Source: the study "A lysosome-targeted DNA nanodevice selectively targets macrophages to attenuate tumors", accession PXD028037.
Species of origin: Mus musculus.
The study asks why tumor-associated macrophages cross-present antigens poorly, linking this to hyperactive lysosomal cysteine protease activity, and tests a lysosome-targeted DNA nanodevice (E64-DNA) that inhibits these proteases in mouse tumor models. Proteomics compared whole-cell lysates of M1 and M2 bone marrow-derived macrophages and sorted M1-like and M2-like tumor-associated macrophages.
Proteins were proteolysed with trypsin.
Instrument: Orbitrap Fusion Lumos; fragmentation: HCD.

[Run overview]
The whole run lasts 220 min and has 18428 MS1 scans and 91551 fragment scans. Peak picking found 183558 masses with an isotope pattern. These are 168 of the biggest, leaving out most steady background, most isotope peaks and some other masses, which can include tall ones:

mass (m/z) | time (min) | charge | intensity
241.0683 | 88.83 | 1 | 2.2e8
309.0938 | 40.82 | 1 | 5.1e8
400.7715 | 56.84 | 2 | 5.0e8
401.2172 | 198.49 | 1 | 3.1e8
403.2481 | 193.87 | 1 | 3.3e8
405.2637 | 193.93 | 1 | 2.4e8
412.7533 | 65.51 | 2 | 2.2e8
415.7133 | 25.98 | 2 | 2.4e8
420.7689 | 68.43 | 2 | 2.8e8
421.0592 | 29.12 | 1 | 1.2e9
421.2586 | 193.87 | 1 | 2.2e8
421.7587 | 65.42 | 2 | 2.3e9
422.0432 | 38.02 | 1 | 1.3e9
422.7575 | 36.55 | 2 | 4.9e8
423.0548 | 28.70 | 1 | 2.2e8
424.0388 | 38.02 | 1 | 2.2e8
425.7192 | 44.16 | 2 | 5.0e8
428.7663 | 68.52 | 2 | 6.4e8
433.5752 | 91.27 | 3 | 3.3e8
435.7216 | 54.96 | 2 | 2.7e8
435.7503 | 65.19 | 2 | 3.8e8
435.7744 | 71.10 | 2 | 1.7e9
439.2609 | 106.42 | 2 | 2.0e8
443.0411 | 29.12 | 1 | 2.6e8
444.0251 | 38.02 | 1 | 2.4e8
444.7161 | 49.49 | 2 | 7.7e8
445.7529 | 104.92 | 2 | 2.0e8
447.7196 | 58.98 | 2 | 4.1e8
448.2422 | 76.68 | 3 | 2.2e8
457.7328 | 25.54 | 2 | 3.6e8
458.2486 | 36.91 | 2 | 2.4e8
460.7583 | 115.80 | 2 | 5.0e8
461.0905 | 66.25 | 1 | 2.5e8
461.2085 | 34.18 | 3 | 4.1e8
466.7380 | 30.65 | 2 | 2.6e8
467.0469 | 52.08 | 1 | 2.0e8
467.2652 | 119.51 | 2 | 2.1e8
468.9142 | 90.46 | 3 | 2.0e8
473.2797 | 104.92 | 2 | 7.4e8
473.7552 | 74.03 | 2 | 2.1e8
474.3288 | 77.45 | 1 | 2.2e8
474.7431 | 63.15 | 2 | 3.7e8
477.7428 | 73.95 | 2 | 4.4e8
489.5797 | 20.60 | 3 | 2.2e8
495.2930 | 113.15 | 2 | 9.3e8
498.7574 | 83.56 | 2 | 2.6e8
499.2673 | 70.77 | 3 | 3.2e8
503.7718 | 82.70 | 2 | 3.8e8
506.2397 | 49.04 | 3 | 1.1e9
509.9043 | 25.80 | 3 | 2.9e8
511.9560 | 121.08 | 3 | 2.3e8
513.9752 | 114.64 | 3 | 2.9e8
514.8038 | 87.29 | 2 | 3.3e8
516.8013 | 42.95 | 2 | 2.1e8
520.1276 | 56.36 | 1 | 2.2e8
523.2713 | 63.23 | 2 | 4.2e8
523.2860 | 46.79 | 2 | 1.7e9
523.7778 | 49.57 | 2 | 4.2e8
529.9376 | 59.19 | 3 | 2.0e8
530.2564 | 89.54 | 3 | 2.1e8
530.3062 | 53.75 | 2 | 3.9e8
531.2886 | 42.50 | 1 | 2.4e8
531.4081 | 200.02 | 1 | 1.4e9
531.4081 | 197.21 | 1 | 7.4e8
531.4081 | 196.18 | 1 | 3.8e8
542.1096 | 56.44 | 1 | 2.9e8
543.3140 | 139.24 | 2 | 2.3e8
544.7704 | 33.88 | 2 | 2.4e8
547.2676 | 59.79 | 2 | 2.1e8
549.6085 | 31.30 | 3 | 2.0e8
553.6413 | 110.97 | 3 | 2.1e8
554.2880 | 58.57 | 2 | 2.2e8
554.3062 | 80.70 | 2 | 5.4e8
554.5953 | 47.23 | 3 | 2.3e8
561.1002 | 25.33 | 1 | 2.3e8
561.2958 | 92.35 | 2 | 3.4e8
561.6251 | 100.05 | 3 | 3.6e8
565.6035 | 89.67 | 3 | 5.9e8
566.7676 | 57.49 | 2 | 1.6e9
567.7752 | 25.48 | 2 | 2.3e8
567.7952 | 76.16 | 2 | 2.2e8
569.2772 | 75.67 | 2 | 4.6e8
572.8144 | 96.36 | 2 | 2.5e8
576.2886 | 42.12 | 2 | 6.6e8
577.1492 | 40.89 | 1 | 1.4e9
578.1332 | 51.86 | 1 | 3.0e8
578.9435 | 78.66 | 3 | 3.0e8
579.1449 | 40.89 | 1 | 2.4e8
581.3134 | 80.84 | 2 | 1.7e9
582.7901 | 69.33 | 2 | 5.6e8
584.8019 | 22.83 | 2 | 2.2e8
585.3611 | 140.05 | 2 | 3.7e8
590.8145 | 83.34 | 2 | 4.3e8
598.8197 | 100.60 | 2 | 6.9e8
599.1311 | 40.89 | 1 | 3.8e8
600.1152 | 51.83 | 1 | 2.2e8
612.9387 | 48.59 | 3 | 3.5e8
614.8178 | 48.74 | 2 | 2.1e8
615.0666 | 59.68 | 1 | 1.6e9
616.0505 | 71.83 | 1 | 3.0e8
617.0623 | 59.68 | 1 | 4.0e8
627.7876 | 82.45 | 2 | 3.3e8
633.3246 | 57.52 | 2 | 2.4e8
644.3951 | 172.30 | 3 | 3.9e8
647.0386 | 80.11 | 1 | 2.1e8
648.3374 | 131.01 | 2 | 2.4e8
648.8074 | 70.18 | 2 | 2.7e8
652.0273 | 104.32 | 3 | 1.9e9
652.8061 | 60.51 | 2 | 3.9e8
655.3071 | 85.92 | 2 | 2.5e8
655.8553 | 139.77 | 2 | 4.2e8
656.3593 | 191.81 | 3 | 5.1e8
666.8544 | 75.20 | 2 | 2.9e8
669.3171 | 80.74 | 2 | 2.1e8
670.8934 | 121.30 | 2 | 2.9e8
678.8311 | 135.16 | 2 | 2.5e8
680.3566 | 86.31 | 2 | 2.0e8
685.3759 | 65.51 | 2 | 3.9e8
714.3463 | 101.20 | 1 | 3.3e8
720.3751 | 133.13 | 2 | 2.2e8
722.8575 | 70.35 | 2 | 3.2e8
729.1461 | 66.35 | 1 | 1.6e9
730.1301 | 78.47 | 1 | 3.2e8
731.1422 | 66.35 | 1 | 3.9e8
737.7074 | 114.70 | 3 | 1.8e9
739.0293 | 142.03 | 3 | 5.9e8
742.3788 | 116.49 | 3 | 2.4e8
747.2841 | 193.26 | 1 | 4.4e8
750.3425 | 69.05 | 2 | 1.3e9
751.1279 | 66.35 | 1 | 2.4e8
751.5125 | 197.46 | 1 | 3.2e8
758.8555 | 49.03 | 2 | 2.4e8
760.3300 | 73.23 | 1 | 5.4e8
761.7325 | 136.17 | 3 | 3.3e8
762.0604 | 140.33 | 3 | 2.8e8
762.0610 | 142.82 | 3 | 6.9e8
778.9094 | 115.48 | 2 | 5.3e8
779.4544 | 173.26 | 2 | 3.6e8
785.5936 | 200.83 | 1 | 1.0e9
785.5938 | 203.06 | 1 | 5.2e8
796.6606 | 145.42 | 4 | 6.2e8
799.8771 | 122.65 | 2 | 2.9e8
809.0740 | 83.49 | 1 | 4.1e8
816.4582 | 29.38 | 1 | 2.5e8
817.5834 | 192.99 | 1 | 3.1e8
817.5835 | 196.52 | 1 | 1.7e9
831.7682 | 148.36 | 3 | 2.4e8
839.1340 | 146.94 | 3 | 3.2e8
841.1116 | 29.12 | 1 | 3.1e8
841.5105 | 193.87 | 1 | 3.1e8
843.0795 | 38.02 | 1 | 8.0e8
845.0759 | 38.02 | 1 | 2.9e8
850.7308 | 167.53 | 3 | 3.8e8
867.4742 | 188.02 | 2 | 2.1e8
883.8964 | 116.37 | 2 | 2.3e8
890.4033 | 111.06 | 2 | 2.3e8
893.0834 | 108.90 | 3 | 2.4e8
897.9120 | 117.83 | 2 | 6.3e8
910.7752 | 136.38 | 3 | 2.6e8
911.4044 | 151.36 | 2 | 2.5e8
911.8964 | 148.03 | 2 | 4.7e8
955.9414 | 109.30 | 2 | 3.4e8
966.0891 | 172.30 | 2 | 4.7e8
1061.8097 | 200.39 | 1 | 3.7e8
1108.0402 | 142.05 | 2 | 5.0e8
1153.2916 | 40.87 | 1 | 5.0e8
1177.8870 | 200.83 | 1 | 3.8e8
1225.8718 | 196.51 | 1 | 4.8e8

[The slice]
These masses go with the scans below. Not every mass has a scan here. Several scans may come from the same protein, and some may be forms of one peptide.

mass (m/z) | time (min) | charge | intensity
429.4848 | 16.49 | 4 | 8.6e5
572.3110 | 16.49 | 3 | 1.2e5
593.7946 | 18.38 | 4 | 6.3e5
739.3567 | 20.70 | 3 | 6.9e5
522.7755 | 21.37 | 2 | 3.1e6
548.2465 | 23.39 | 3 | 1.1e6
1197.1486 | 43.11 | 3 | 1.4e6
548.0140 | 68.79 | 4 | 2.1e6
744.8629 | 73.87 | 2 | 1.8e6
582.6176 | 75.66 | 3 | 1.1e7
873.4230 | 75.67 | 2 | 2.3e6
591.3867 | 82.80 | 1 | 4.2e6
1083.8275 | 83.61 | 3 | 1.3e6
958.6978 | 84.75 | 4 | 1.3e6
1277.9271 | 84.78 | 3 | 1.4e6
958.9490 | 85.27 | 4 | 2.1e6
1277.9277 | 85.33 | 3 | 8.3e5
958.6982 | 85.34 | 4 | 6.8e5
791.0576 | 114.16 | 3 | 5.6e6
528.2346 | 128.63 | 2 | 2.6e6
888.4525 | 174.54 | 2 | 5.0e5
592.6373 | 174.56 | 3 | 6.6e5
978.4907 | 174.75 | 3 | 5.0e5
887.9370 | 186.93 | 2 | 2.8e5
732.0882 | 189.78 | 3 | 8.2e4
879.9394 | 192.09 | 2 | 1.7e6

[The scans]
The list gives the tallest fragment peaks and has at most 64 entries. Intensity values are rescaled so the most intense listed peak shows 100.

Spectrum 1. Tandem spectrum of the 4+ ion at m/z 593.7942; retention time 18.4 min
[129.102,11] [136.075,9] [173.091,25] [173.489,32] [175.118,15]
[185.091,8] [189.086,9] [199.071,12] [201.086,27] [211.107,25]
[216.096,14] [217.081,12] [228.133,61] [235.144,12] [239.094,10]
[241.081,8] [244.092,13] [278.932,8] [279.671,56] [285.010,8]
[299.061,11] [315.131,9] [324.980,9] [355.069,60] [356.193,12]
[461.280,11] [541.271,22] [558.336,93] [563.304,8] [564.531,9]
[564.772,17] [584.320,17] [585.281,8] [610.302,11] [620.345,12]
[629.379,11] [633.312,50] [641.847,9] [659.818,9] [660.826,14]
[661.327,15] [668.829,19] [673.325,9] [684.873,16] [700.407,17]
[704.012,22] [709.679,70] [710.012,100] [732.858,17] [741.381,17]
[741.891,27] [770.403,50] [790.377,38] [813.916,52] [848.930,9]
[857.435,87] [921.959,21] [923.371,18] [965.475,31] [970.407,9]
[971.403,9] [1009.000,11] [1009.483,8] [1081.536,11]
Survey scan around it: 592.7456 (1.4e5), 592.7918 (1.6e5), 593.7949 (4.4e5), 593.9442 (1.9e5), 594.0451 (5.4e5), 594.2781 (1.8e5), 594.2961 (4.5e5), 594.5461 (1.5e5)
Assignments: 175.118 y(1)+ +R, 461.280 y(4)+ +GTK, 558.336 y(5)+ +P, 279.671 y(5)++, 629.379 y(6)+ +A, 700.407 y(7)+ +A, 563.304 y(11)++, 684.873 y(13)++ +SR, 741.891 y(14)++ +N, 770.403 y(15)++ +G, 813.916 y(16)++ +S, 857.435 y(17)++ +S, 921.959 y(18)++ +E, 965.475 y(19)++ +S, 1009.000 y(20)++ +S, 228.133 b(2)+ +VQ, 356.193 b(3)+ +Q, 848.930 y(17)-NH3++, 211.107 b(2)-NH3+, 173.091 int AE-CO, 189.086 int SE-CO, 199.071 int SE-H2O, 201.086 int AE, 216.096 int QS, 217.081 int SE
Assignment: VQQSSESSGNSRPQAEAAPGTKR
Confidence: 99%

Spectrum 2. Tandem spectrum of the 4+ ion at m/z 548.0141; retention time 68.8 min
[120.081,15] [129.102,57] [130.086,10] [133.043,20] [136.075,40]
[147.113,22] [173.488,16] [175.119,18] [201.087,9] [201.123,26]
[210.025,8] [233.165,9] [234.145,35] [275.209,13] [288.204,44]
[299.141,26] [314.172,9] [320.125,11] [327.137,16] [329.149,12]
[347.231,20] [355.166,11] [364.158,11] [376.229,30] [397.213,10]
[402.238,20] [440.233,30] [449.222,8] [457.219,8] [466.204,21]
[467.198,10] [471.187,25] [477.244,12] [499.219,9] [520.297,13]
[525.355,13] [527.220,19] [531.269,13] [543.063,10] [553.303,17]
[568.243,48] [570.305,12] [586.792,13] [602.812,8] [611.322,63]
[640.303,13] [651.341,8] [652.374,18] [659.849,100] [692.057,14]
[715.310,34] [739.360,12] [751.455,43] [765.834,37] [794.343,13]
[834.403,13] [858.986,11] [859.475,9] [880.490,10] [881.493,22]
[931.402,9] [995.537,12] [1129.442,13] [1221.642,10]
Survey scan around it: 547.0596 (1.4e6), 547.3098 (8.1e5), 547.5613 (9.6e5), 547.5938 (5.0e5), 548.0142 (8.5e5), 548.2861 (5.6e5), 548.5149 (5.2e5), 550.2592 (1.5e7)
Assignments: 147.113 y(1)+ +K, 275.209 y(2)+ +K, 525.355 y(4)+ +HL, 751.455 y(6)+ +PE, 376.229 y(6)++, 1221.642 y(11)+, 611.322 y(11)++, 659.849 y(12)++ +P, 440.233 y(12)+++, 327.137 b(2)+ +YY, 527.220 b(4)+ +AE, 640.303 b(5)+ +L, 129.102 y(1)-H2O+, 130.086 y(1)-NH3+, 602.812 y(11)-NH3++, 651.341 y(12)-NH3++, 299.141 a(2)+, 499.219 a(4)+, 314.172 int AEL, 471.187 int PGNSD, 568.243 int PPGNSD, 133.043 C(cam) immonium, 136.075 Y immonium
Assignment: YYAELC(+57.02)APPGNSDPEHLKK
Confidence: 99%

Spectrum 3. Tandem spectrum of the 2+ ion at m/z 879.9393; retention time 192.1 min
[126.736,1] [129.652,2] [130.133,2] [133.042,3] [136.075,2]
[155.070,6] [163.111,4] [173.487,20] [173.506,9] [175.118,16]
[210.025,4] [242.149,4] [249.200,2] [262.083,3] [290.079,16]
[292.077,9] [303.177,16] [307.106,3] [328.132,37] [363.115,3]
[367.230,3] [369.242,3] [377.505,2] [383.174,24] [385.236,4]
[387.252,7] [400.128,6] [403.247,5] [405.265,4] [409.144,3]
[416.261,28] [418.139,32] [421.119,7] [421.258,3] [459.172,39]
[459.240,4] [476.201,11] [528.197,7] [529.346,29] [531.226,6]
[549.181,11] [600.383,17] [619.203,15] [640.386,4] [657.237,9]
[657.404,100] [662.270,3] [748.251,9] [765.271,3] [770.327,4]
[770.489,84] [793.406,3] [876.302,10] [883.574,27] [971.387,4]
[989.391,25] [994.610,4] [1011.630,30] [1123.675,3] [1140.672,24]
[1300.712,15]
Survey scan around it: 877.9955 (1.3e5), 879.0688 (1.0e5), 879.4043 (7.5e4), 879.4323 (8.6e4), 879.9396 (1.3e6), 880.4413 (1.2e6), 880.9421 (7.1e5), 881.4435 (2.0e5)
Assignments: 175.118 y(1)+ +R, 303.177 y(2)+ +Q, 416.261 y(3)+ +L, 529.346 y(4)+ +L, 600.383 y(5)+ +A, 657.404 y(6)+ +G, 770.489 y(7)+ +L, 883.574 y(8)+ +I, 1011.630 y(9)+ +Q, 1140.672 y(10)+ +E, 1300.712 y(11)+ +C(+57.02), 328.132 b(3)+ +C(+39.99)LA, 459.172 b(4)+ +M, 619.203 b(5)+ +C(+57.02), 748.251 b(6)+ +E, 876.302 b(7)+ +Q, 989.391 b(8)+ +I, 994.610 y(9)-NH3+, 242.149 int QI, 262.083 int C(+57.02)E-CO, 290.079 int C(+57.02)E, 292.077 int MC(+57.02), 363.115 int AMC(+57.02), 400.128 int C(+57.02)EQ-H2O, 418.139 int C(+57.02)EQ, 421.119 int MC(+57.02)E, 476.201 int LAMC(+57.02), 531.226 int C(+57.02)EQI, 549.181 int MC(+57.02)EQ, 133.042 C(cam) immonium
Assignment: C(+39.99)LAMC(+57.02)EQILGALLQR
Confidence: 70%

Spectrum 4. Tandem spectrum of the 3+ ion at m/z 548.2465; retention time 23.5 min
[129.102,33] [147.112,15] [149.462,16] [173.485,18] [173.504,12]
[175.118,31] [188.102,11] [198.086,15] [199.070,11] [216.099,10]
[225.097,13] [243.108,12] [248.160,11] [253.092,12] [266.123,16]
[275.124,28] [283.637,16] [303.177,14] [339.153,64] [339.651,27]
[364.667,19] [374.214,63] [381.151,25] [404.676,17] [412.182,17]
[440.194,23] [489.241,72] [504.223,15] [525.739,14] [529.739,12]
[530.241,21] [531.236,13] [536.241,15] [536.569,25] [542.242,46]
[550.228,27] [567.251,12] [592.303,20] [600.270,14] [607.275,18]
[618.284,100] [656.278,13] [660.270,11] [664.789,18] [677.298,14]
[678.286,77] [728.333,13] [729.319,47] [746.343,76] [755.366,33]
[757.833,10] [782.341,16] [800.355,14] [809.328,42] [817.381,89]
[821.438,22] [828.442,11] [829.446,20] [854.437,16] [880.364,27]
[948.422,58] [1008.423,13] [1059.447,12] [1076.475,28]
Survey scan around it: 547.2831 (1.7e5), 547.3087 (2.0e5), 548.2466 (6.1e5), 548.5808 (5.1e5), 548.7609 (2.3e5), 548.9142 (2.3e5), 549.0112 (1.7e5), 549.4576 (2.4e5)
Assignments: 175.118 y(1)+ +R, 303.177 y(2)+ +Q, 374.214 y(3)+ +A, 489.241 y(4)+ +D, 618.284 y(5)+ +E, 746.343 y(6)+ +Q, 817.381 y(7)+ +A, 948.422 y(8)+ +M, 1076.475 y(9)+ +Q, 607.275 y(10)++ +H, 664.789 y(11)++ +N(+0.98), 757.833 y(13)++ +SV, 216.099 b(2)+ +QS, 567.251 b(5)+ +VN(+0.98)H, 600.270 y(5)-H2O+, 728.333 y(6)-H2O+, 729.319 y(6)-NH3+, 364.667 y(6)-H2O++, 800.355 y(7)-NH3+, 1059.447 y(9)-NH3+, 529.739 y(9)-H2O++, 656.278 y(11)-NH3++, 198.086 b(2)-H2O+, 199.070 b(2)-NH3+, 412.182 b(4)-H2O+, 550.228 b(5)-NH3+, 275.124 b(5)-H2O++, 677.298 b(6)-H2O+, 678.286 b(6)-NH3+, 339.153 b(6)-H2O++, 339.651 b(6)-NH3++, 809.328 b(7)-NH3+, 404.676 b(7)-H2O++, 880.364 b(8)-NH3+, 440.194 b(8)-H2O++, 1008.423 b(9)-NH3+, 504.223 b(9)-H2O++, 188.102 a(2)+, 542.242 prec-H2O+++, 225.097 int N(+0.98)H-CO, 253.092 int N(+0.98)H, 266.123 int HQ, 381.151 int N(+0.98)HQ
Assignment: QSVN(+0.98)HQMAQEDAQR
Confidence: 98%

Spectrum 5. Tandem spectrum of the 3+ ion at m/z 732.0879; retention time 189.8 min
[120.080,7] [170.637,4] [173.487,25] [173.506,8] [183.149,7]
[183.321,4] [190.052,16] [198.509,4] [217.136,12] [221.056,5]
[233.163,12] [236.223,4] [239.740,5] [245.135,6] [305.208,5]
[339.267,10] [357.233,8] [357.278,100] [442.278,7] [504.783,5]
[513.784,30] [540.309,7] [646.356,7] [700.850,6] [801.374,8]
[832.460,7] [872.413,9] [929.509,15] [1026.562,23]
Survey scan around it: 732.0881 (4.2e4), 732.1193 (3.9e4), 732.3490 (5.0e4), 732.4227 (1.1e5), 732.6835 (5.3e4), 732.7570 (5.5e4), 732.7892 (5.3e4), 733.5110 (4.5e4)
Assignments: 646.356 y(6)+, 832.460 y(8)+ +SV, 929.509 y(9)+ +P, 1026.562 y(10)+ +P, 513.784 y(10)++, 504.783 y(10)-H2O++, 233.163 a(2)+, 540.309 int PLITD, 120.080 F immonium
Assignment: FLPLITDILAAPPSVGVDISR
Confidence: 60%

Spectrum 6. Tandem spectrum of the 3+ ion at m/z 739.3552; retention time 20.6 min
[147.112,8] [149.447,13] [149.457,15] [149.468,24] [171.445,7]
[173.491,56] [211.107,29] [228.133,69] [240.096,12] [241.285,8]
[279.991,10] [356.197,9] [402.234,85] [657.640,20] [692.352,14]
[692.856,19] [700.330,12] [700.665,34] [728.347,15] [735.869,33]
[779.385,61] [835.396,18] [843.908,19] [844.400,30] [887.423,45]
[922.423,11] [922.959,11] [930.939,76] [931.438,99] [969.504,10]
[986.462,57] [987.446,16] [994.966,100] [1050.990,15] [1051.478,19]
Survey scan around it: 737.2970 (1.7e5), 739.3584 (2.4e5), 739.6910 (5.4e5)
Relative to scan 1, this peptide measures about 156.10 Da lighter. Shared peaks include scan 1's b(2)+ and b(3)+. Shifted by that mass, divided by the ion's charge: scan 1's y(5)+ to 402.234 (y(4)+ here), y(15)++ to 692.352 (y(14)++ here), y(16)++ to 735.869 (y(15)++ here), y(17)++ to 779.385 (y(16)++ here), y(18)++ to 843.908 (y(17)++ here).
Assignments: 147.112 y(1)+ +K, 402.234 y(4)+ +PGT, 969.504 y(10)+, 692.352 y(14)++, 735.869 y(15)++ +S, 779.385 y(16)++ +S, 843.908 y(17)++ +E, 887.423 y(18)++ +S, 930.939 y(19)++ +S, 994.966 y(20)++ +Q, 228.133 b(2)+ +VQ, 356.197 b(3)+ +Q, 835.396 y(17)-NH3++, 922.423 y(19)-NH3++, 986.462 y(20)-NH3++, 211.107 b(2)-NH3+, 692.856 y(14)++ iso1, 931.438 y(19)++ iso1
Assignment: VQQSSESSGNSRPQAEAAPGTK
Confidence: 90%

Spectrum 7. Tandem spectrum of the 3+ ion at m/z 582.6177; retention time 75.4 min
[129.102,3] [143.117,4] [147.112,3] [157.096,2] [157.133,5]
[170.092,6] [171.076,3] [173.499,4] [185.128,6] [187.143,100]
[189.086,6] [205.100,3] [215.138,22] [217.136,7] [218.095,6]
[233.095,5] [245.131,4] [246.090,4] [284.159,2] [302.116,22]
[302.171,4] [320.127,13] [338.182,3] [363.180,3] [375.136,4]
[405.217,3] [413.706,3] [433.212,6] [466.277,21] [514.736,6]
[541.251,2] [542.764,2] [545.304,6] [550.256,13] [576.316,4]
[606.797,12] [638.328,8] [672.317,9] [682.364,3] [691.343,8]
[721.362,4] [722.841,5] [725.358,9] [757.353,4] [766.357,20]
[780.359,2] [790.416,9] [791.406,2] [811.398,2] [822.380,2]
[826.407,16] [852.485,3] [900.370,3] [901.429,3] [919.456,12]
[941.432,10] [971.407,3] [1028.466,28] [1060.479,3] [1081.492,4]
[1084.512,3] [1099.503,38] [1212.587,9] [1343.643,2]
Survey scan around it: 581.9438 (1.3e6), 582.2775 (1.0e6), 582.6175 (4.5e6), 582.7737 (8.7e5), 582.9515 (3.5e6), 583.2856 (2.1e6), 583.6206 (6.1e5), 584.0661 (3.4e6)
Assignments: 147.112 y(1)+ +K, 466.277 y(3)+ +YR, 638.328 y(5)+ +GD, 725.358 y(6)+ +S, 363.180 y(6)++, 826.407 y(7)+ +T, 413.706 y(7)++, 941.432 y(8)+ +D, 1028.466 y(9)+ +S, 514.736 y(9)++, 1099.503 y(10)+ +A, 550.256 y(10)++, 1212.587 y(11)+ +I, 606.797 y(11)++, 672.317 y(12)++ +M, 722.841 y(13)++ +T, 766.357 y(14)++ +S, 215.138 b(2)+ +TL, 302.171 b(3)+ +S, 129.102 y(1)-H2O+, 1081.492 y(10)-H2O+, 541.251 y(10)-H2O++, 757.353 y(14)-H2O++, 284.159 b(3)-H2O+, 187.143 a(2)+, 157.133 int IA-CO, 171.076 int ST-H2O, 185.128 int IA, 189.086 int ST, 205.100 int TM-CO, 217.136 int MI-CO, 233.095 int TM, 245.131 int MI, 302.116 int STM-H2O, 320.127 int STM, 433.212 int LSTM
Assignment: TLSTMIASDTSGDYRK
Confidence: 99%
Probably co-isolated: NMEVDVQAMK/2 at m/z 582.77, with 246.090 b(2)+, 375.136 b(3)+, 576.316 y(5)+, 691.343 y(6)+, 790.416 y(7)+, 919.456 y(8)+

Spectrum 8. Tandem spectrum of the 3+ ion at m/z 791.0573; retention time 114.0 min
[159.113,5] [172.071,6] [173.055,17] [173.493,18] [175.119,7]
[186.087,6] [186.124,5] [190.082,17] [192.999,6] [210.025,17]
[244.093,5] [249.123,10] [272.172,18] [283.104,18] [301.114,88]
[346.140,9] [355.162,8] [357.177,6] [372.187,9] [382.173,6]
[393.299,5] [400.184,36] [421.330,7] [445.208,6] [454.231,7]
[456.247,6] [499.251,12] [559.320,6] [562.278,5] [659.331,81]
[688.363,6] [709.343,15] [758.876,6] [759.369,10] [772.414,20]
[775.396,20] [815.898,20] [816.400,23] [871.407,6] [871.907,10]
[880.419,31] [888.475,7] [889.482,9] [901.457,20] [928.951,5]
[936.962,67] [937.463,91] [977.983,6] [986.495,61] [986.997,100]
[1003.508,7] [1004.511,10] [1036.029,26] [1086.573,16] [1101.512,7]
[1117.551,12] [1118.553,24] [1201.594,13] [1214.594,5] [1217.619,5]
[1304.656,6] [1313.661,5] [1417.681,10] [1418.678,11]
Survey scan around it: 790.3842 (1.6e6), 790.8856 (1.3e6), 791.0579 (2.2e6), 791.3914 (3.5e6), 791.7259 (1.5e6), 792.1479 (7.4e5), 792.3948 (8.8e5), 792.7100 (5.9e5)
Assignments: 175.119 y(1)+ +R, 562.278 y(5)+, 659.331 y(6)+ +P, 772.414 y(7)+ +L, 901.457 y(8)+ +E, 1086.573 y(10)+ +GK, 1201.594 y(11)+ +D, 1417.681 y(13)+ +SE, 709.343 y(13)++, 758.876 y(14)++ +V, 815.898 y(15)++ +N, 880.419 y(16)++ +E, 936.962 y(17)++ +L, 986.495 y(18)++ +V, 1036.029 y(19)++ +V, 173.055 b(2)+ +DG, 301.114 b(3)+ +Q, 400.184 b(4)+ +V, 499.251 b(5)+ +V, 871.407 y(16)-H2O++, 871.907 y(16)-NH3++, 977.983 y(18)-NH3++, 283.104 b(3)-H2O+, 382.173 b(4)-H2O+, 937.463 b(9)-NH3+, 372.187 a(4)+, 186.087 int GQ, 186.124 int GK, 244.093 int EN, 357.177 int LEN, 456.247 int VLEN, 816.400 y(15)++ iso1, 986.997 y(18)++ iso1, 1418.678 y(13)+ iso1
Assignment: DGQVVLENVSEDGKELPGC(+57.02)LGR
Confidence: 99%

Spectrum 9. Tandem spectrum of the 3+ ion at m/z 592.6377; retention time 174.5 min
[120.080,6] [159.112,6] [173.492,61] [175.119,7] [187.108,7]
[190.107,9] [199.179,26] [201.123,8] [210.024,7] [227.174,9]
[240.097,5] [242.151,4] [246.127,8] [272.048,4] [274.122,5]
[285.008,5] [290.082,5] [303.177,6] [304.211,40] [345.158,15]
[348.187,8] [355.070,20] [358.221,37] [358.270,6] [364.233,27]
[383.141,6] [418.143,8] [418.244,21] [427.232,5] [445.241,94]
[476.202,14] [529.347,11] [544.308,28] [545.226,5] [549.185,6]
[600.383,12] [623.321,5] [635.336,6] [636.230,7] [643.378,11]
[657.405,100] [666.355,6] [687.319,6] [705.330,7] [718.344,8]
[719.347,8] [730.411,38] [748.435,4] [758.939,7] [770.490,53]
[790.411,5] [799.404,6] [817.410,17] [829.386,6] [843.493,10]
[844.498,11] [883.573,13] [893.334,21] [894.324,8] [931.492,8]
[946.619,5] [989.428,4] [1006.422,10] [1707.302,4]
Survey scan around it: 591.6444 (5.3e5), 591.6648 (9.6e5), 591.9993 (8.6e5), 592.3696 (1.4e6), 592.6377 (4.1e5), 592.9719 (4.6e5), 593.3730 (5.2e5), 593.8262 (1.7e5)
Assignments: 175.119 y(1)+ +R, 303.177 y(2)+ +Q, 529.347 y(4)+ +LL, 600.383 y(5)+ +A, 657.405 y(6)+ +G, 770.490 y(7)+ +L, 883.573 y(8)+ +I, 274.122 b(2)+ +C(+57.02)L, 345.158 b(3)+ +A, 476.202 b(4)+ +M, 636.230 b(5)+ +C(+57.02), 893.334 b(7)+ +EQ, 1006.422 b(8)+ +I, 246.127 a(2)+, 242.151 int LGA, 418.143 int C(+57.02)EQ
Assignment: C(+57.02)LAMC(+57.02)EQILGALLQR
Confidence: 99%

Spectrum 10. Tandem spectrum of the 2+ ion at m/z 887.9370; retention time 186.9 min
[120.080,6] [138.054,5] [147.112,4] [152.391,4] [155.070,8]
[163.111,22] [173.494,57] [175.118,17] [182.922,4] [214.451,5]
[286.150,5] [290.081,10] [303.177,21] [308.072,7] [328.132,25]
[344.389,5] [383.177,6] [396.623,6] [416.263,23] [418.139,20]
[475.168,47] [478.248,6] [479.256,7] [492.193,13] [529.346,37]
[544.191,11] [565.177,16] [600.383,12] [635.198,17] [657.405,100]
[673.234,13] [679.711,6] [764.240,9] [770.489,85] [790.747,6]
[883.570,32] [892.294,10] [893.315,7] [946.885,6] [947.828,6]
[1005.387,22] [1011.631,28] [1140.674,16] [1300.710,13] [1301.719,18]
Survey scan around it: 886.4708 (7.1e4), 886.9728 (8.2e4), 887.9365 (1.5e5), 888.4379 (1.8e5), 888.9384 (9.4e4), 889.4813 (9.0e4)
Relative to scan 9, the neutral mass is about 1.03 Da lighter. Shared peaks include scan 9's y(1)+, y(2)+, y(4)+, y(5)+, y(6)+, y(7)+ and y(8)+. Shifted by that mass: scan 9's b(4)+ to 475.168, b(5)+ to 635.198, b(7)+ to 892.294, b(8)+ to 1005.387.
Assignments: 175.118 y(1)+ +R, 303.177 y(2)+ +Q, 416.263 y(3)+ +L, 529.346 y(4)+ +L, 600.383 y(5)+ +A, 657.405 y(6)+ +G, 770.489 y(7)+ +L, 883.570 y(8)+ +I, 1011.631 y(9)+ +Q, 1140.674 y(10)+ +E, 1300.710 y(11)+ +C(+57.02), 328.132 b(3)+ +C(+39.99)LA, 475.168 b(4)+ +M(+15.99), 635.198 b(5)+ +C(+57.02), 764.240 b(6)+ +E, 892.294 b(7)+ +Q, 1005.387 b(8)+ +I, 286.150 y(2)-NH3+, 290.081 int C(+57.02)E, 308.072 int M(+15.99)C(+57.02), 418.139 int C(+57.02)EQ, 492.193 int LAM(+15.99)C(+57.02), 565.177 int M(+15.99)C(+57.02)EQ, 1301.719 y(11)+ iso1
Assignment: C(+39.99)LAM(+15.99)C(+57.02)EQILGALLQR
Confidence: 70%

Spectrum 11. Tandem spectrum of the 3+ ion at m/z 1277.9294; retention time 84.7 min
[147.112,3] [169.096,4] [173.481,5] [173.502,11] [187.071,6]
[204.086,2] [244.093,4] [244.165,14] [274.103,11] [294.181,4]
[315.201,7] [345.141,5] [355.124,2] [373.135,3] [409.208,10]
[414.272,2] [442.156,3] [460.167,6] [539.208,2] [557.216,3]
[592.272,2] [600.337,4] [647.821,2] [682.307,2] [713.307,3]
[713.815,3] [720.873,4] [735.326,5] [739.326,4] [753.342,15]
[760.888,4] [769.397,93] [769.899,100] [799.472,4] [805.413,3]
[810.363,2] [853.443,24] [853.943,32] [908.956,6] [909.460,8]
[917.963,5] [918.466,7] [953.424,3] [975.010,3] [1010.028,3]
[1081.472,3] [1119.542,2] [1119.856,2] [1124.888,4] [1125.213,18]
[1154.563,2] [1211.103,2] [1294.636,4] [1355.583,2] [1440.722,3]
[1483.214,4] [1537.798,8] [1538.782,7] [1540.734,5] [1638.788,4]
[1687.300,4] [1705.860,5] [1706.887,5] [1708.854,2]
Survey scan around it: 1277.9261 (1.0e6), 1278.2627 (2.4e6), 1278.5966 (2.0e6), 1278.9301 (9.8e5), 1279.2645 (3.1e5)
Assignments: 147.112 y(1)+ +K, 244.165 y(2)+ +P, 315.201 y(3)+ +A, 414.272 y(4)+ +V, 600.337 y(6)+ +GE, 799.472 y(8)+ +AK, 1440.722 y(14)+, 720.873 y(14)++, 1537.798 y(15)+ +P, 769.397 y(15)++, 1705.860 y(17)+ +PA, 853.443 y(17)++, 917.963 y(18)++ +E, 1010.028 y(20)++ +AI, 187.071 b(2)+ +GE, 244.093 b(3)+ +G, 373.135 b(4)+ +E, 460.167 b(5)+ +S, 557.216 b(6)+ +P, 753.342 b(8)+ +PV, 760.888 y(15)-NH3++, 908.956 y(18)-H2O++, 909.460 y(18)-NH3++, 355.124 b(4)-H2O+, 442.156 b(5)-H2O+, 539.208 b(6)-H2O+, 735.326 b(8)-H2O+, 345.141 a(4)+, 169.096 int PA, 274.103 int GES, 294.181 int PPV, 409.208 int PPVN(+0.98), 769.899 y(15)++ iso1, 853.943 y(17)++ iso1, 918.466 y(18)++ iso1
Assignment: GEGESPPVN(+0.98)GTDEAAGATGDAIEPAPPSQEAEAKGEVAPK
Confidence: 85%

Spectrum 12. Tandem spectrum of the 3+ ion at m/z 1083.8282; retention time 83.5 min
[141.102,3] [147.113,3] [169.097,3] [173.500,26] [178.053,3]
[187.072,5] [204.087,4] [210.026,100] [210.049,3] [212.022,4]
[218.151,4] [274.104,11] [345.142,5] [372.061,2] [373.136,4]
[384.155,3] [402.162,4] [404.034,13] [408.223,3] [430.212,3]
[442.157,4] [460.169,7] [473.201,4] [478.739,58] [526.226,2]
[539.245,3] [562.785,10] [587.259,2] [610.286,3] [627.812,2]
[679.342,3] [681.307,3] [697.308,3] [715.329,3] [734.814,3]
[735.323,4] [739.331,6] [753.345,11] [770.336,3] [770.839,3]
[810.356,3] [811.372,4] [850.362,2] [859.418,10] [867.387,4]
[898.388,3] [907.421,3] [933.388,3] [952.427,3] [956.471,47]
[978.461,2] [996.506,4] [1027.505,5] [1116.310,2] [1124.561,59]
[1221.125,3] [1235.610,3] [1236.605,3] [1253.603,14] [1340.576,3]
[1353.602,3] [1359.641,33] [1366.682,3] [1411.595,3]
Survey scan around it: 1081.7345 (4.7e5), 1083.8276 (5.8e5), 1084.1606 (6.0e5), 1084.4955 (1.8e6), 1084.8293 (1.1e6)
Relative to scan 11, this peptide measures about 582.30 Da lighter. Recurring here: scan 11's b(2)+, b(4)+, b(5)+, b(8)+ and y(1)+.
Assignments: 147.113 y(1)+ +K, 218.151 y(2)+ +A, 859.418 y(8)+, 430.212 y(8)++, 956.471 y(9)+ +P, 478.739 y(9)++, 1027.505 y(10)+ +A, 1124.561 y(11)+ +P, 562.785 y(11)++, 1253.603 y(12)+ +E, 1366.682 y(13)+ +I, 187.072 b(2)+ +GE, 373.136 b(4)+ +GE, 460.169 b(5)+ +S, 753.345 b(8)+ +PPV, 867.387 b(9)+ +N, 1340.576 b(14)+, 1411.595 b(15)+ +A, 442.157 b(5)-H2O+, 850.362 b(9)-NH3+, 345.142 a(4)+, 141.102 int PA-CO, 169.097 int PA, 274.104 int GES, 408.223 int PPVN, 539.245 int PPSQE, 610.286 int PPSQEA
Assignment: GEGESPPVNGTDEAAGATGDAIEPAPPSQEAEAK
Confidence: 90%

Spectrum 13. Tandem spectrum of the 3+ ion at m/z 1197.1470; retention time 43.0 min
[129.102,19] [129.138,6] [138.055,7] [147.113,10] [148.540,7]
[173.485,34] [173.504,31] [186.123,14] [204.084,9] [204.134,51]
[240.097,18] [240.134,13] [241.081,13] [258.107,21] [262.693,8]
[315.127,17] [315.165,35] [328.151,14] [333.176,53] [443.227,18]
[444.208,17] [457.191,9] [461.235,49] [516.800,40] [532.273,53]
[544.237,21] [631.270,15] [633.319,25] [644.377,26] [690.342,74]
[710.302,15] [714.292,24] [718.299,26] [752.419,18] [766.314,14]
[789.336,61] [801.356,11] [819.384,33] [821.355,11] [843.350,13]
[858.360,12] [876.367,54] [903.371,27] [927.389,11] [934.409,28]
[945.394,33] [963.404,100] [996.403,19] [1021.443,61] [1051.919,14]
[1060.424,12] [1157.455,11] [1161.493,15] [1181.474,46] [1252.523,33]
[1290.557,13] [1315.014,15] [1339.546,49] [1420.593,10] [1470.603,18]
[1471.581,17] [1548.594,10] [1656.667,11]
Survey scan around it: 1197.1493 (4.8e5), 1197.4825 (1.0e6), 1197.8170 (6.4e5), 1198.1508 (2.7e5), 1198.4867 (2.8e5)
Assignments: 147.113 y(1)+ +K, 204.134 y(2)+ +G, 333.176 y(3)+ +E, 461.235 y(4)+ +Q, 532.273 y(5)+ +A, 633.319 y(6)+ +T, 690.342 y(7)+ +G, 819.384 y(8)+ +E, 934.409 y(9)+ +D, 1021.443 y(10)+ +S, 1181.474 y(11)+ +C(+57.02), 1252.523 y(12)+ +A, 1339.546 y(13)+ +S, 1470.603 y(14)+ +M, 1656.667 y(16)+ +GE, 315.165 b(3)+ +KEG, 544.237 b(6)+ +GGD, 631.270 b(7)+ +S, 718.299 b(8)+ +S, 789.336 b(9)+ +A, 876.367 b(10)+ +S, 963.404 b(11)+ +S, 1161.493 b(13)+ +PT, 1290.557 b(14)+ +E, 710.302 b(15)++ +E, 903.371 b(18)++ +EQE, 1060.424 b(21)++ +QGE, 129.102 y(1)-H2O+, 186.123 y(2)-H2O+, 443.227 y(4)-H2O+, 444.208 y(4)-NH3+, 1471.581 y(28)-NH3++, 240.134 b(2)-H2O+, 858.360 b(10)-H2O+, 945.394 b(11)-H2O+, 766.314 b(16)-NH3++, 1051.919 b(21)-NH3++, 240.097 int EQ-H2O, 258.107 int EQ, 315.127 int EQG, 328.151 int PTE, 457.191 int PTEE, 714.292 int PTEEEQ
Assignment: KEGGGDSSASSPTEEEQEQGEMSAC(+57.02)SDEGTAQEGK
Confidence: 99%

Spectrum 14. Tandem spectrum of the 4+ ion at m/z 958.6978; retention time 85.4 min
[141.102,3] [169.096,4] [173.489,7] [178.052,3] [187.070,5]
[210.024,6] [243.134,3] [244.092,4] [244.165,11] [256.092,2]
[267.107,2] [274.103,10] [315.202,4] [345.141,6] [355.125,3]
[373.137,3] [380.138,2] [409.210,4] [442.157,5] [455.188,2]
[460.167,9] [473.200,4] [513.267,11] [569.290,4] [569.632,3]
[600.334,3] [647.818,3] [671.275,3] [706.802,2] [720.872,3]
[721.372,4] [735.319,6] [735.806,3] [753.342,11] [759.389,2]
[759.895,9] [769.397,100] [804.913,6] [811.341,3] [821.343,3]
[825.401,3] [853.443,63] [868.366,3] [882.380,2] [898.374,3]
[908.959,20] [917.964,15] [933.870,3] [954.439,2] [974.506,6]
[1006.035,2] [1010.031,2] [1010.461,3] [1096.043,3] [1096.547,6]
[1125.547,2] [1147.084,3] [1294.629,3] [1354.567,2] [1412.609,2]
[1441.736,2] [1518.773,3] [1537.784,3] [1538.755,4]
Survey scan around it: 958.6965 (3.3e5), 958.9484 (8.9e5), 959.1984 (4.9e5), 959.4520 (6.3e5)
Same neutral mass as scan 11, in a different charge state. The peaks in common include scan 11's y(3)+, y(6)+, y(14)++, y(15)+, y(15)++, y(17)++, y(18)++ and y(20)++.
Assignments: 244.165 y(2)+ +PK, 315.202 y(3)+ +A, 600.334 y(6)+ +GEV, 720.872 y(14)++, 1537.784 y(15)+ +P, 769.397 y(15)++, 513.267 y(15)+++, 804.913 y(16)++ +A, 853.443 y(17)++ +P, 569.290 y(17)+++, 917.964 y(18)++ +E, 974.506 y(19)++ +I, 1010.031 y(20)++ +A, 1096.043 y(22)++ +GD, 187.070 b(2)+ +GE, 244.092 b(3)+ +G, 373.137 b(4)+ +E, 460.167 b(5)+ +S, 753.342 b(8)+ +PPV, 868.366 b(9)+ +N(+0.98), 908.959 y(18)-H2O++, 355.125 b(4)-H2O+, 442.157 b(5)-H2O+, 345.141 a(4)+, 954.439 prec-NH3++++, 141.102 int PA-CO, 169.096 int PA, 243.134 int IE, 256.092 int GES-H2O, 274.103 int GES, 409.210 int PPVN(+0.98), 721.372 y(14)++ iso1, 1096.547 y(22)++ iso1
Assignment: GEGESPPVN(+0.98)GTDEAAGATGDAIEPAPPSQEAEAKGEVAPK
Confidence: 85%

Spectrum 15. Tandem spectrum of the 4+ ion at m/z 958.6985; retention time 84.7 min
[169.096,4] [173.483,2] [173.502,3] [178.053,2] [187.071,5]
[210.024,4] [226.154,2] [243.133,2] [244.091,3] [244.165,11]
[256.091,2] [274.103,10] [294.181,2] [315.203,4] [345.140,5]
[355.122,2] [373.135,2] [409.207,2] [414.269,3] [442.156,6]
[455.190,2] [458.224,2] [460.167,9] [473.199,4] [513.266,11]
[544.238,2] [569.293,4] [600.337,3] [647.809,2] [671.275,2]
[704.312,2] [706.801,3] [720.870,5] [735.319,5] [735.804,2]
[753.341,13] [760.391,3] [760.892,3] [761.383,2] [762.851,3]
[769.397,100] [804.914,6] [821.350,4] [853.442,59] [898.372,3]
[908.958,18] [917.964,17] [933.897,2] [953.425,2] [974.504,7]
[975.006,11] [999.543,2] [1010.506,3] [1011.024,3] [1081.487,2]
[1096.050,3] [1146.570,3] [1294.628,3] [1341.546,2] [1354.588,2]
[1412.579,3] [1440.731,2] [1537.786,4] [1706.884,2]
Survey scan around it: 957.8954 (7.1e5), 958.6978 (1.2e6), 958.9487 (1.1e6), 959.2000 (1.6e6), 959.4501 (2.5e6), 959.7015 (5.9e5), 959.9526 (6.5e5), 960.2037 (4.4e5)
Same neutral mass as scan 11, at another charge and at about the same time. The peaks in common include that scan's y(4)+, y(6)+, y(14)+, y(14)++, y(15)+, y(15)++, y(17)++ and y(18)++.
Assignments: 244.165 y(2)+ +PK, 315.203 y(3)+ +A, 414.269 y(4)+ +V, 600.337 y(6)+ +GE, 999.543 y(10)+, 1440.731 y(14)+, 720.870 y(14)++, 1537.786 y(15)+ +P, 769.397 y(15)++, 513.266 y(15)+++, 804.914 y(16)++ +A, 853.442 y(17)++ +P, 569.293 y(17)+++, 917.964 y(18)++ +E, 974.504 y(19)++ +I, 1096.050 y(22)++ +GDA, 1146.570 y(23)++ +T, 187.071 b(2)+ +GE, 244.091 b(3)+ +G, 373.135 b(4)+ +E, 460.167 b(5)+ +S, 753.341 b(8)+ +PPV, 1341.546 b(14)+, 1412.579 b(15)+ +A, 226.154 y(2)-H2O+, 760.391 y(15)-H2O++, 908.958 y(18)-H2O++, 355.122 b(4)-H2O+, 442.156 b(5)-H2O+, 345.140 a(4)+, 169.096 int PA, 243.133 int IE, 256.091 int GES-H2O, 274.103 int GES, 294.181 int PPV, 409.207 int PPVN(+0.98), 760.892 y(15)-H2O++ iso1, 975.006 y(19)++ iso1
Assignment: GEGESPPVN(+0.98)GTDEAAGATGDAIEPAPPSQEAEAKGEVAPK
Confidence: 85%

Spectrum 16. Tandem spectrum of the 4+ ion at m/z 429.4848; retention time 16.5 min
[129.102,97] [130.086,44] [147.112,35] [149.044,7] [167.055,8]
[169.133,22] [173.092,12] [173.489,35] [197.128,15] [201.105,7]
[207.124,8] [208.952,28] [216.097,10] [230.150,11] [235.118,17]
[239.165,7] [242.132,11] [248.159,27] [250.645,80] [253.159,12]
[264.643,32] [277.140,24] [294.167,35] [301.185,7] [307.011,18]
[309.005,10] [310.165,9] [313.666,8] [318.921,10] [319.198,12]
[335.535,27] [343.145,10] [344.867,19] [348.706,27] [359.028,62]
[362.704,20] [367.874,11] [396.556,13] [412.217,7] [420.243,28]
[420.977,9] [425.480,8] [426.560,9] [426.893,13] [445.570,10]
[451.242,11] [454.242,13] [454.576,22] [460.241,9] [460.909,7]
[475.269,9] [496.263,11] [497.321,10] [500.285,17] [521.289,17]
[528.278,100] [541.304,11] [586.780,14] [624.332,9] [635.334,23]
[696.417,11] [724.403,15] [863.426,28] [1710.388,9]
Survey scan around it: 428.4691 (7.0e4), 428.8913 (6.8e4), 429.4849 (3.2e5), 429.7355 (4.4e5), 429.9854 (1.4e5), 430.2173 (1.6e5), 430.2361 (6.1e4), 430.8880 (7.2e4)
Assignments: 147.112 y(1)+ +K, 248.159 y(2)+ +T, 319.198 y(3)+ +A, 420.243 y(4)+ +T, 521.289 y(5)+ +T, 635.334 y(6)+ +N, 863.426 y(8)+ +PM, 496.263 y(9)++ +K, 396.556 y(11)+++ +PV, 294.167 b(2)+ +HR, 528.278 b(4)+ +PH, 264.643 b(4)++, 724.403 b(6)+ +PV, 362.704 b(6)++, 475.269 b(8)++ +KP, 129.102 y(1)-H2O+, 130.086 y(1)-NH3+, 230.150 y(2)-H2O+, 301.185 y(3)-H2O+, 277.140 b(2)-NH3+, 500.285 a(4)+, 343.145 int PMN
Assignment: HRPHPVKPMNTTATK
Confidence: 99%

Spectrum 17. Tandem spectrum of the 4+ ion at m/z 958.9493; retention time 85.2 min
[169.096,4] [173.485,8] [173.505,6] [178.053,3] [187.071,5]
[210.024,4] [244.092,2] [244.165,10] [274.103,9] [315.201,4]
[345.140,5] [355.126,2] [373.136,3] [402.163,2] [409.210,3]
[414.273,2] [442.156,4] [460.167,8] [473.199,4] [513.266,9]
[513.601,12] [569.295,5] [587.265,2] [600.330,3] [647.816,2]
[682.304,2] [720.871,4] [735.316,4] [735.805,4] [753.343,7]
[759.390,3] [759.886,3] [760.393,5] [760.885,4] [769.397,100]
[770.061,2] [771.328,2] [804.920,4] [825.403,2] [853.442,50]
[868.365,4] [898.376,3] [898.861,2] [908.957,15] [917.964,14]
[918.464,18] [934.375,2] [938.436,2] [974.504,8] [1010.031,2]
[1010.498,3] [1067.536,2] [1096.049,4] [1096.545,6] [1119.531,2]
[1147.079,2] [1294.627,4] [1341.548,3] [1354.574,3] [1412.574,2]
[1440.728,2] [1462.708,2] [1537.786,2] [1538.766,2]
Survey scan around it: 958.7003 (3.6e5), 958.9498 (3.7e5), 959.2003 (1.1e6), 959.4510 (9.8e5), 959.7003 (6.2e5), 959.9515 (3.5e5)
Assignments: 244.165 y(2)+ +PK, 315.201 y(3)+ +A, 414.273 y(4)+ +V, 600.330 y(6)+ +GE, 1440.728 y(14)+, 720.871 y(14)++, 1537.786 y(15)+ +P, 769.397 y(15)++, 513.266 y(15)+++, 804.920 y(16)++ +A, 853.442 y(17)++ +P, 569.295 y(17)+++, 917.964 y(18)++ +E, 974.504 y(19)++ +I, 1010.031 y(20)++ +A, 1067.536 y(21)++ +D, 1096.049 y(22)++ +G, 187.071 b(2)+ +GE, 244.092 b(3)+ +G, 373.136 b(4)+ +E, 460.167 b(5)+ +S, 753.343 b(8)+ +PPV, 868.365 b(9)+ +N(+0.98), 1341.548 b(14)+, 1412.574 b(15)+ +A, 760.393 y(15)-H2O++, 760.885 y(15)-NH3++, 908.957 y(18)-H2O++, 355.126 b(4)-H2O+, 442.156 b(5)-H2O+, 345.140 a(4)+, 169.096 int PA, 274.103 int GES, 409.210 int PPVN(+0.98), 513.601 y(15)+++ iso1, 918.464 y(18)++ iso1, 1096.545 y(22)++ iso1
Assignment: GEGESPPVN(+0.98)GTDEAAGATGDAIEPAPPSQEAEAKGEVAPK picked at isotope +1
Confidence: 90%

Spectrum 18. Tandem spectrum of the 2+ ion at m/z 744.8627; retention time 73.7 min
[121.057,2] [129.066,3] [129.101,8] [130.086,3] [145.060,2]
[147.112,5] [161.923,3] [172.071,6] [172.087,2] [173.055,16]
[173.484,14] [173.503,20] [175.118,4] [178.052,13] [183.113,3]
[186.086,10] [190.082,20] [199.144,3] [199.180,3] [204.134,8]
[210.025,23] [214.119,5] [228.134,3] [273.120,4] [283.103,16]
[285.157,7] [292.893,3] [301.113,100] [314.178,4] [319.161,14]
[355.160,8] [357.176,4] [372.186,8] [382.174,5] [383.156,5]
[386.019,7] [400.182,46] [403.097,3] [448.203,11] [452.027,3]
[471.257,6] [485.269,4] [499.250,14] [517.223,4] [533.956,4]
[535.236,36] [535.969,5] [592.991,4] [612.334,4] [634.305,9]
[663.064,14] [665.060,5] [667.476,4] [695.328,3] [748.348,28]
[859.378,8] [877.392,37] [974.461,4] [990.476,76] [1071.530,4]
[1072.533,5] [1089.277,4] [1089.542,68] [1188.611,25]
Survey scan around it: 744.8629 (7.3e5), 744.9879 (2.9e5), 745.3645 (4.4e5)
Against scan 8, this peptide measures about 882.44 Da lighter. Recurring here: scan 8's b(2)+, b(3)+, b(4)+ and b(5)+. Shifted by that mass: scan 8's y(10)+ to 204.134 (y(2)+ here), y(11)+ to 319.161 (y(3)+ here), y(13)+ to 535.236 (y(5)+ here).
Assignments: 147.112 y(1)+ +K, 204.134 y(2)+ +G, 319.161 y(3)+ +D, 448.203 y(4)+ +E, 535.236 y(5)+ +S, 634.305 y(6)+ +V, 748.348 y(7)+ +N, 877.392 y(8)+ +E, 990.476 y(9)+ +L, 1089.542 y(10)+ +V, 1188.611 y(11)+ +V, 173.055 b(2)+ +DG, 301.113 b(3)+ +Q, 400.182 b(4)+ +V, 499.250 b(5)+ +V, 612.334 b(6)+ +L, 129.101 y(1)-H2O+, 130.086 y(1)-NH3+, 517.223 y(5)-H2O+, 859.378 y(8)-H2O+, 1071.530 y(10)-H2O+, 283.103 b(3)-H2O+, 382.174 b(4)-H2O+, 383.156 b(4)-NH3+, 145.060 a(2)+, 273.120 a(3)+, 372.186 a(4)+, 471.257 a(5)+, 186.086 int GQ, 199.144 int VV, 214.119 int NV, 228.134 int QV, 285.157 int GQV, 357.176 int LEN, 1072.533 y(10)-H2O+ iso1
Assignment: DGQVVLENVSEDGK
Confidence: 99%

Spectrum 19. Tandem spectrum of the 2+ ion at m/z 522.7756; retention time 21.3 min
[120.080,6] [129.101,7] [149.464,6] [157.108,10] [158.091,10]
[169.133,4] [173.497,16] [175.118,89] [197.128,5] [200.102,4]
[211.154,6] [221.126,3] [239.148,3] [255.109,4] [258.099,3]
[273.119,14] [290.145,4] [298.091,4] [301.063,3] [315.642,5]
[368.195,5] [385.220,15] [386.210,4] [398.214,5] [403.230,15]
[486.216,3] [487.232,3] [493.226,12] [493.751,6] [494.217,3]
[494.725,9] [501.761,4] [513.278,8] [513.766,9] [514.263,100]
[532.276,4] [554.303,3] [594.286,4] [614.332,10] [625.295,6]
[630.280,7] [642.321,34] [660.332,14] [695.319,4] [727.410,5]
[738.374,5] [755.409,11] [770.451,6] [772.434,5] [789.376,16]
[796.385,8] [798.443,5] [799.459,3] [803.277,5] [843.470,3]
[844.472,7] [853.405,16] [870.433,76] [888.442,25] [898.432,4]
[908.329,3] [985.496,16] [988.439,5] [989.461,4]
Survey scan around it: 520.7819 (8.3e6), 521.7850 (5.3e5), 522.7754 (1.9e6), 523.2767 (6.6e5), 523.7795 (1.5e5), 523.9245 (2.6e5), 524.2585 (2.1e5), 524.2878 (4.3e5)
Assignments: 175.118 y(1)+ +R, 290.145 y(2)+ +D, 403.230 y(3)+ +L, 532.276 y(4)+ +E, 660.332 y(5)+ +Q, 789.376 y(6)+ +E, 888.442 y(7)+ +V, 385.220 b(3)+ +RVE, 513.278 b(4)+ +Q, 642.321 b(5)+ +E, 755.409 b(6)+ +L, 870.433 b(7)+ +D, 157.108 y(1)-H2O+, 158.091 y(1)-NH3+, 273.119 y(2)-NH3+, 239.148 b(2)-NH3+, 368.195 b(3)-NH3+, 625.295 b(5)-NH3+, 738.374 b(6)-NH3+, 853.405 b(7)-NH3+, 727.410 a(6)+, 513.766 prec-H2O++, 514.263 prec-NH3++
Assignment: RVEQELDR
Confidence: 99%

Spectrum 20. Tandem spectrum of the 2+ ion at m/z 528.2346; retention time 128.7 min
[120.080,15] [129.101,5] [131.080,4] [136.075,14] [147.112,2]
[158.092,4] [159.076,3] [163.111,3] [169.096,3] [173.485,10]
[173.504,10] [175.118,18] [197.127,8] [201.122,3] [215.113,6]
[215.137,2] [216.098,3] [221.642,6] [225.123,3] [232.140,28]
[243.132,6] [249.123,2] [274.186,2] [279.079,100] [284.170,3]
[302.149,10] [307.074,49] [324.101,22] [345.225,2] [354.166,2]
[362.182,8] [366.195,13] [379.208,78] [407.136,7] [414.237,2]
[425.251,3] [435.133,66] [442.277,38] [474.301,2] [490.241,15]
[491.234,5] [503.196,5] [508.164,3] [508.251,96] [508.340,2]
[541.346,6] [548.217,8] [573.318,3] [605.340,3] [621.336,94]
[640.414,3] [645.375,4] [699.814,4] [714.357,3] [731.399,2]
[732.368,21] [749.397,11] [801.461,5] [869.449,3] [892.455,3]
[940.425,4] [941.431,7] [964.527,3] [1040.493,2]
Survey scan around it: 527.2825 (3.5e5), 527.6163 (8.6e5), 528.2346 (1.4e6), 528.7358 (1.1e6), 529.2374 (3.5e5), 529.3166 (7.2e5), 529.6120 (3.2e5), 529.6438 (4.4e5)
Assignments: 175.118 y(1)+ +R, 232.140 y(2)+ +G, 379.208 y(3)+ +F, 508.251 y(4)+ +E, 621.336 y(5)+ +L, 749.397 y(6)+ +Q, 307.074 b(2)+ +C(+39.99)Y, 435.133 b(3)+ +Q, 548.217 b(4)+ +L, 158.092 y(1)-NH3+, 215.113 y(2)-NH3+, 362.182 y(3)-NH3+, 490.241 y(4)-H2O+, 732.368 y(6)-NH3+, 366.195 y(6)-H2O++, 279.079 a(2)+, 407.136 a(3)+, 215.137 int LE-CO, 225.123 int LE-H2O, 243.132 int LE, 120.080 F immonium, 136.075 Y immonium
Assignment: C(+39.99)YQLEFGR
Confidence: 75%

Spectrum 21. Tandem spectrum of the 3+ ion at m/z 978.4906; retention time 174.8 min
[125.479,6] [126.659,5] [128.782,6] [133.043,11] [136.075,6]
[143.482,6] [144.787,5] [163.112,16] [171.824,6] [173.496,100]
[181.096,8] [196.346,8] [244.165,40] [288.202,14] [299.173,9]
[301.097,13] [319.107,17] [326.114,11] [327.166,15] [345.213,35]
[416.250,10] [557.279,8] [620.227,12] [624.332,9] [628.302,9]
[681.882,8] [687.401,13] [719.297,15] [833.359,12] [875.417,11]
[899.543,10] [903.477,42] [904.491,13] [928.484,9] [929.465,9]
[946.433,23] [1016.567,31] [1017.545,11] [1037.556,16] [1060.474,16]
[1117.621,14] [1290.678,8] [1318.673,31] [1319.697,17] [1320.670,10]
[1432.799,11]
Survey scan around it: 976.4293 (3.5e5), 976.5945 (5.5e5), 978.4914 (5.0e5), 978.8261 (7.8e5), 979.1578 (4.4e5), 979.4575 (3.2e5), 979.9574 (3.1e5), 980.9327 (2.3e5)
Assignments: 244.165 y(2)+ +PK, 345.213 y(3)+ +T, 416.250 y(4)+ +A, 687.401 y(7)+ +SAI, 903.477 y(9)+ +SE, 1016.567 y(10)+ +L, 1117.621 y(11)+ +T, 1318.673 y(13)+ +SN, 319.107 b(3)+ +ASC(+57.02), 620.227 b(6)+ +VSD, 719.297 b(7)+ +V, 833.359 b(8)+ +N, 946.433 b(9)+ +I, 1060.474 b(10)+ +N, 928.484 y(18)-H2O++, 301.097 b(3)-H2O+, 133.043 C(cam) immonium
Assignment: ASC(+57.02)VSDVNINPTMIISNTLSESAIATPK
Confidence: 99%

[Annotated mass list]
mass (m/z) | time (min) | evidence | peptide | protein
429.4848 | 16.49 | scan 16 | HRPHPVKPMNTTATK | a variant or close relative of Rab11fip1
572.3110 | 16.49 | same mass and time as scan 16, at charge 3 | HRPHPVKPMNTTATK | a variant or close relative of Rab11fip1
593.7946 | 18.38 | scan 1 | VQQSSESSGNSRPQAEAAPGTKR | Zc3h11a
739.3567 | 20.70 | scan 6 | VQQSSESSGNSRPQAEAAPGTK | Zc3h11a
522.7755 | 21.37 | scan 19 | RVEQELDR | Renbp
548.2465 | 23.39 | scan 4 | QSVN(+0.98)HQMAQEDAQR | Anxa7
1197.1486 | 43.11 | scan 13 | KEGGGDSSASSPTEEEQEQGEMSAC(+57.02)SDEGTAQEGK | Marcksl1
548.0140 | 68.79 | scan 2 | YYAELC(+57.02)APPGNSDPEHLKK | Pgm2
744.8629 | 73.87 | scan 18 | DGQVVLENVSEDGK | Renbp
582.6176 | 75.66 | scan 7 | TLSTMIASDTSGDYRK | Anxa7
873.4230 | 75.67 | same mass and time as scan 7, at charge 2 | TLSTMIASDTSGDYRK | Anxa7
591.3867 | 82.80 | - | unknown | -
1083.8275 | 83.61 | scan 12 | GEGESPPVNGTDEAAGATGDAIEPAPPSQEAEAK | Marcksl1
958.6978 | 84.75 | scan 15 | GEGESPPVN(+0.98)GTDEAAGATGDAIEPAPPSQEAEAKGEVAPK | Marcksl1
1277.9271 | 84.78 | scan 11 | GEGESPPVN(+0.98)GTDEAAGATGDAIEPAPPSQEAEAKGEVAPK | Marcksl1
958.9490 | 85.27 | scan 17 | GEGESPPVN(+0.98)GTDEAAGATGDAIEPAPPSQEAEAKGEVAPK picked at isotope +1 | Marcksl1
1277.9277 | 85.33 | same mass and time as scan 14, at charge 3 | GEGESPPVN(+0.98)GTDEAAGATGDAIEPAPPSQEAEAKGEVAPK | Marcksl1
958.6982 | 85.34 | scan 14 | GEGESPPVN(+0.98)GTDEAAGATGDAIEPAPPSQEAEAKGEVAPK | Marcksl1
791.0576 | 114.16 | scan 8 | DGQVVLENVSEDGKELPGC(+57.02)LGR | Renbp
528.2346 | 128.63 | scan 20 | C(+39.99)YQLEFGR (uncertain) | Anxa7, if the peptide is right
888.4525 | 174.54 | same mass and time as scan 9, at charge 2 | C(+57.02)LAMC(+57.02)EQILGALLQR | Renbp
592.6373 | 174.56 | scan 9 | C(+57.02)LAMC(+57.02)EQILGALLQR | Renbp
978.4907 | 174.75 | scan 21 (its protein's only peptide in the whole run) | ASC(+57.02)VSDVNINPTMIISNTLSESAIATPK | Ifi203 (rests on one peptide)
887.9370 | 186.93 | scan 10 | C(+39.99)LAM(+15.99)C(+57.02)EQILGALLQR (uncertain) | Renbp, if the peptide is right
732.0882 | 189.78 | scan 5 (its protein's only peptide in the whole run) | FLPLITDILAAPPSVGVDISR (uncertain) | Katnb1, if the peptide is right (rests on one peptide)
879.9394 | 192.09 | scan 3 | C(+39.99)LAMC(+57.02)EQILGALLQR (uncertain) | Renbp, if the peptide is right

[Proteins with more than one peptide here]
- Scans 1 and 6: 2 peptides of Zinc finger CCCH domain-containing protein 11A (Zc3h11a, Q6NZF1). These scans cover residues 461-483 of its 792 residues.
- Scans 4 and 7: 2 peptides of Annexin A7 (Anxa7, Q07076). These scans cover residues 310-323 and 440-455 of its 463 residues. Scan 20 may belong here too.
- Scans 8, 9, 18 and 19: 4 peptides of N-acylglucosamine 2-epimerase (Renbp, P82343). These scans cover residues 14-21, 221-242 and 386-400 of its 419 residues. Scans 3 and 10 may belong here too.
- Scans 11, 12, 13, 14, 15 and 17: 3 peptides of MARCKS-related protein (Marcksl1, P28667). These scans cover residues 44-83 and 110-144 of its 200 residues.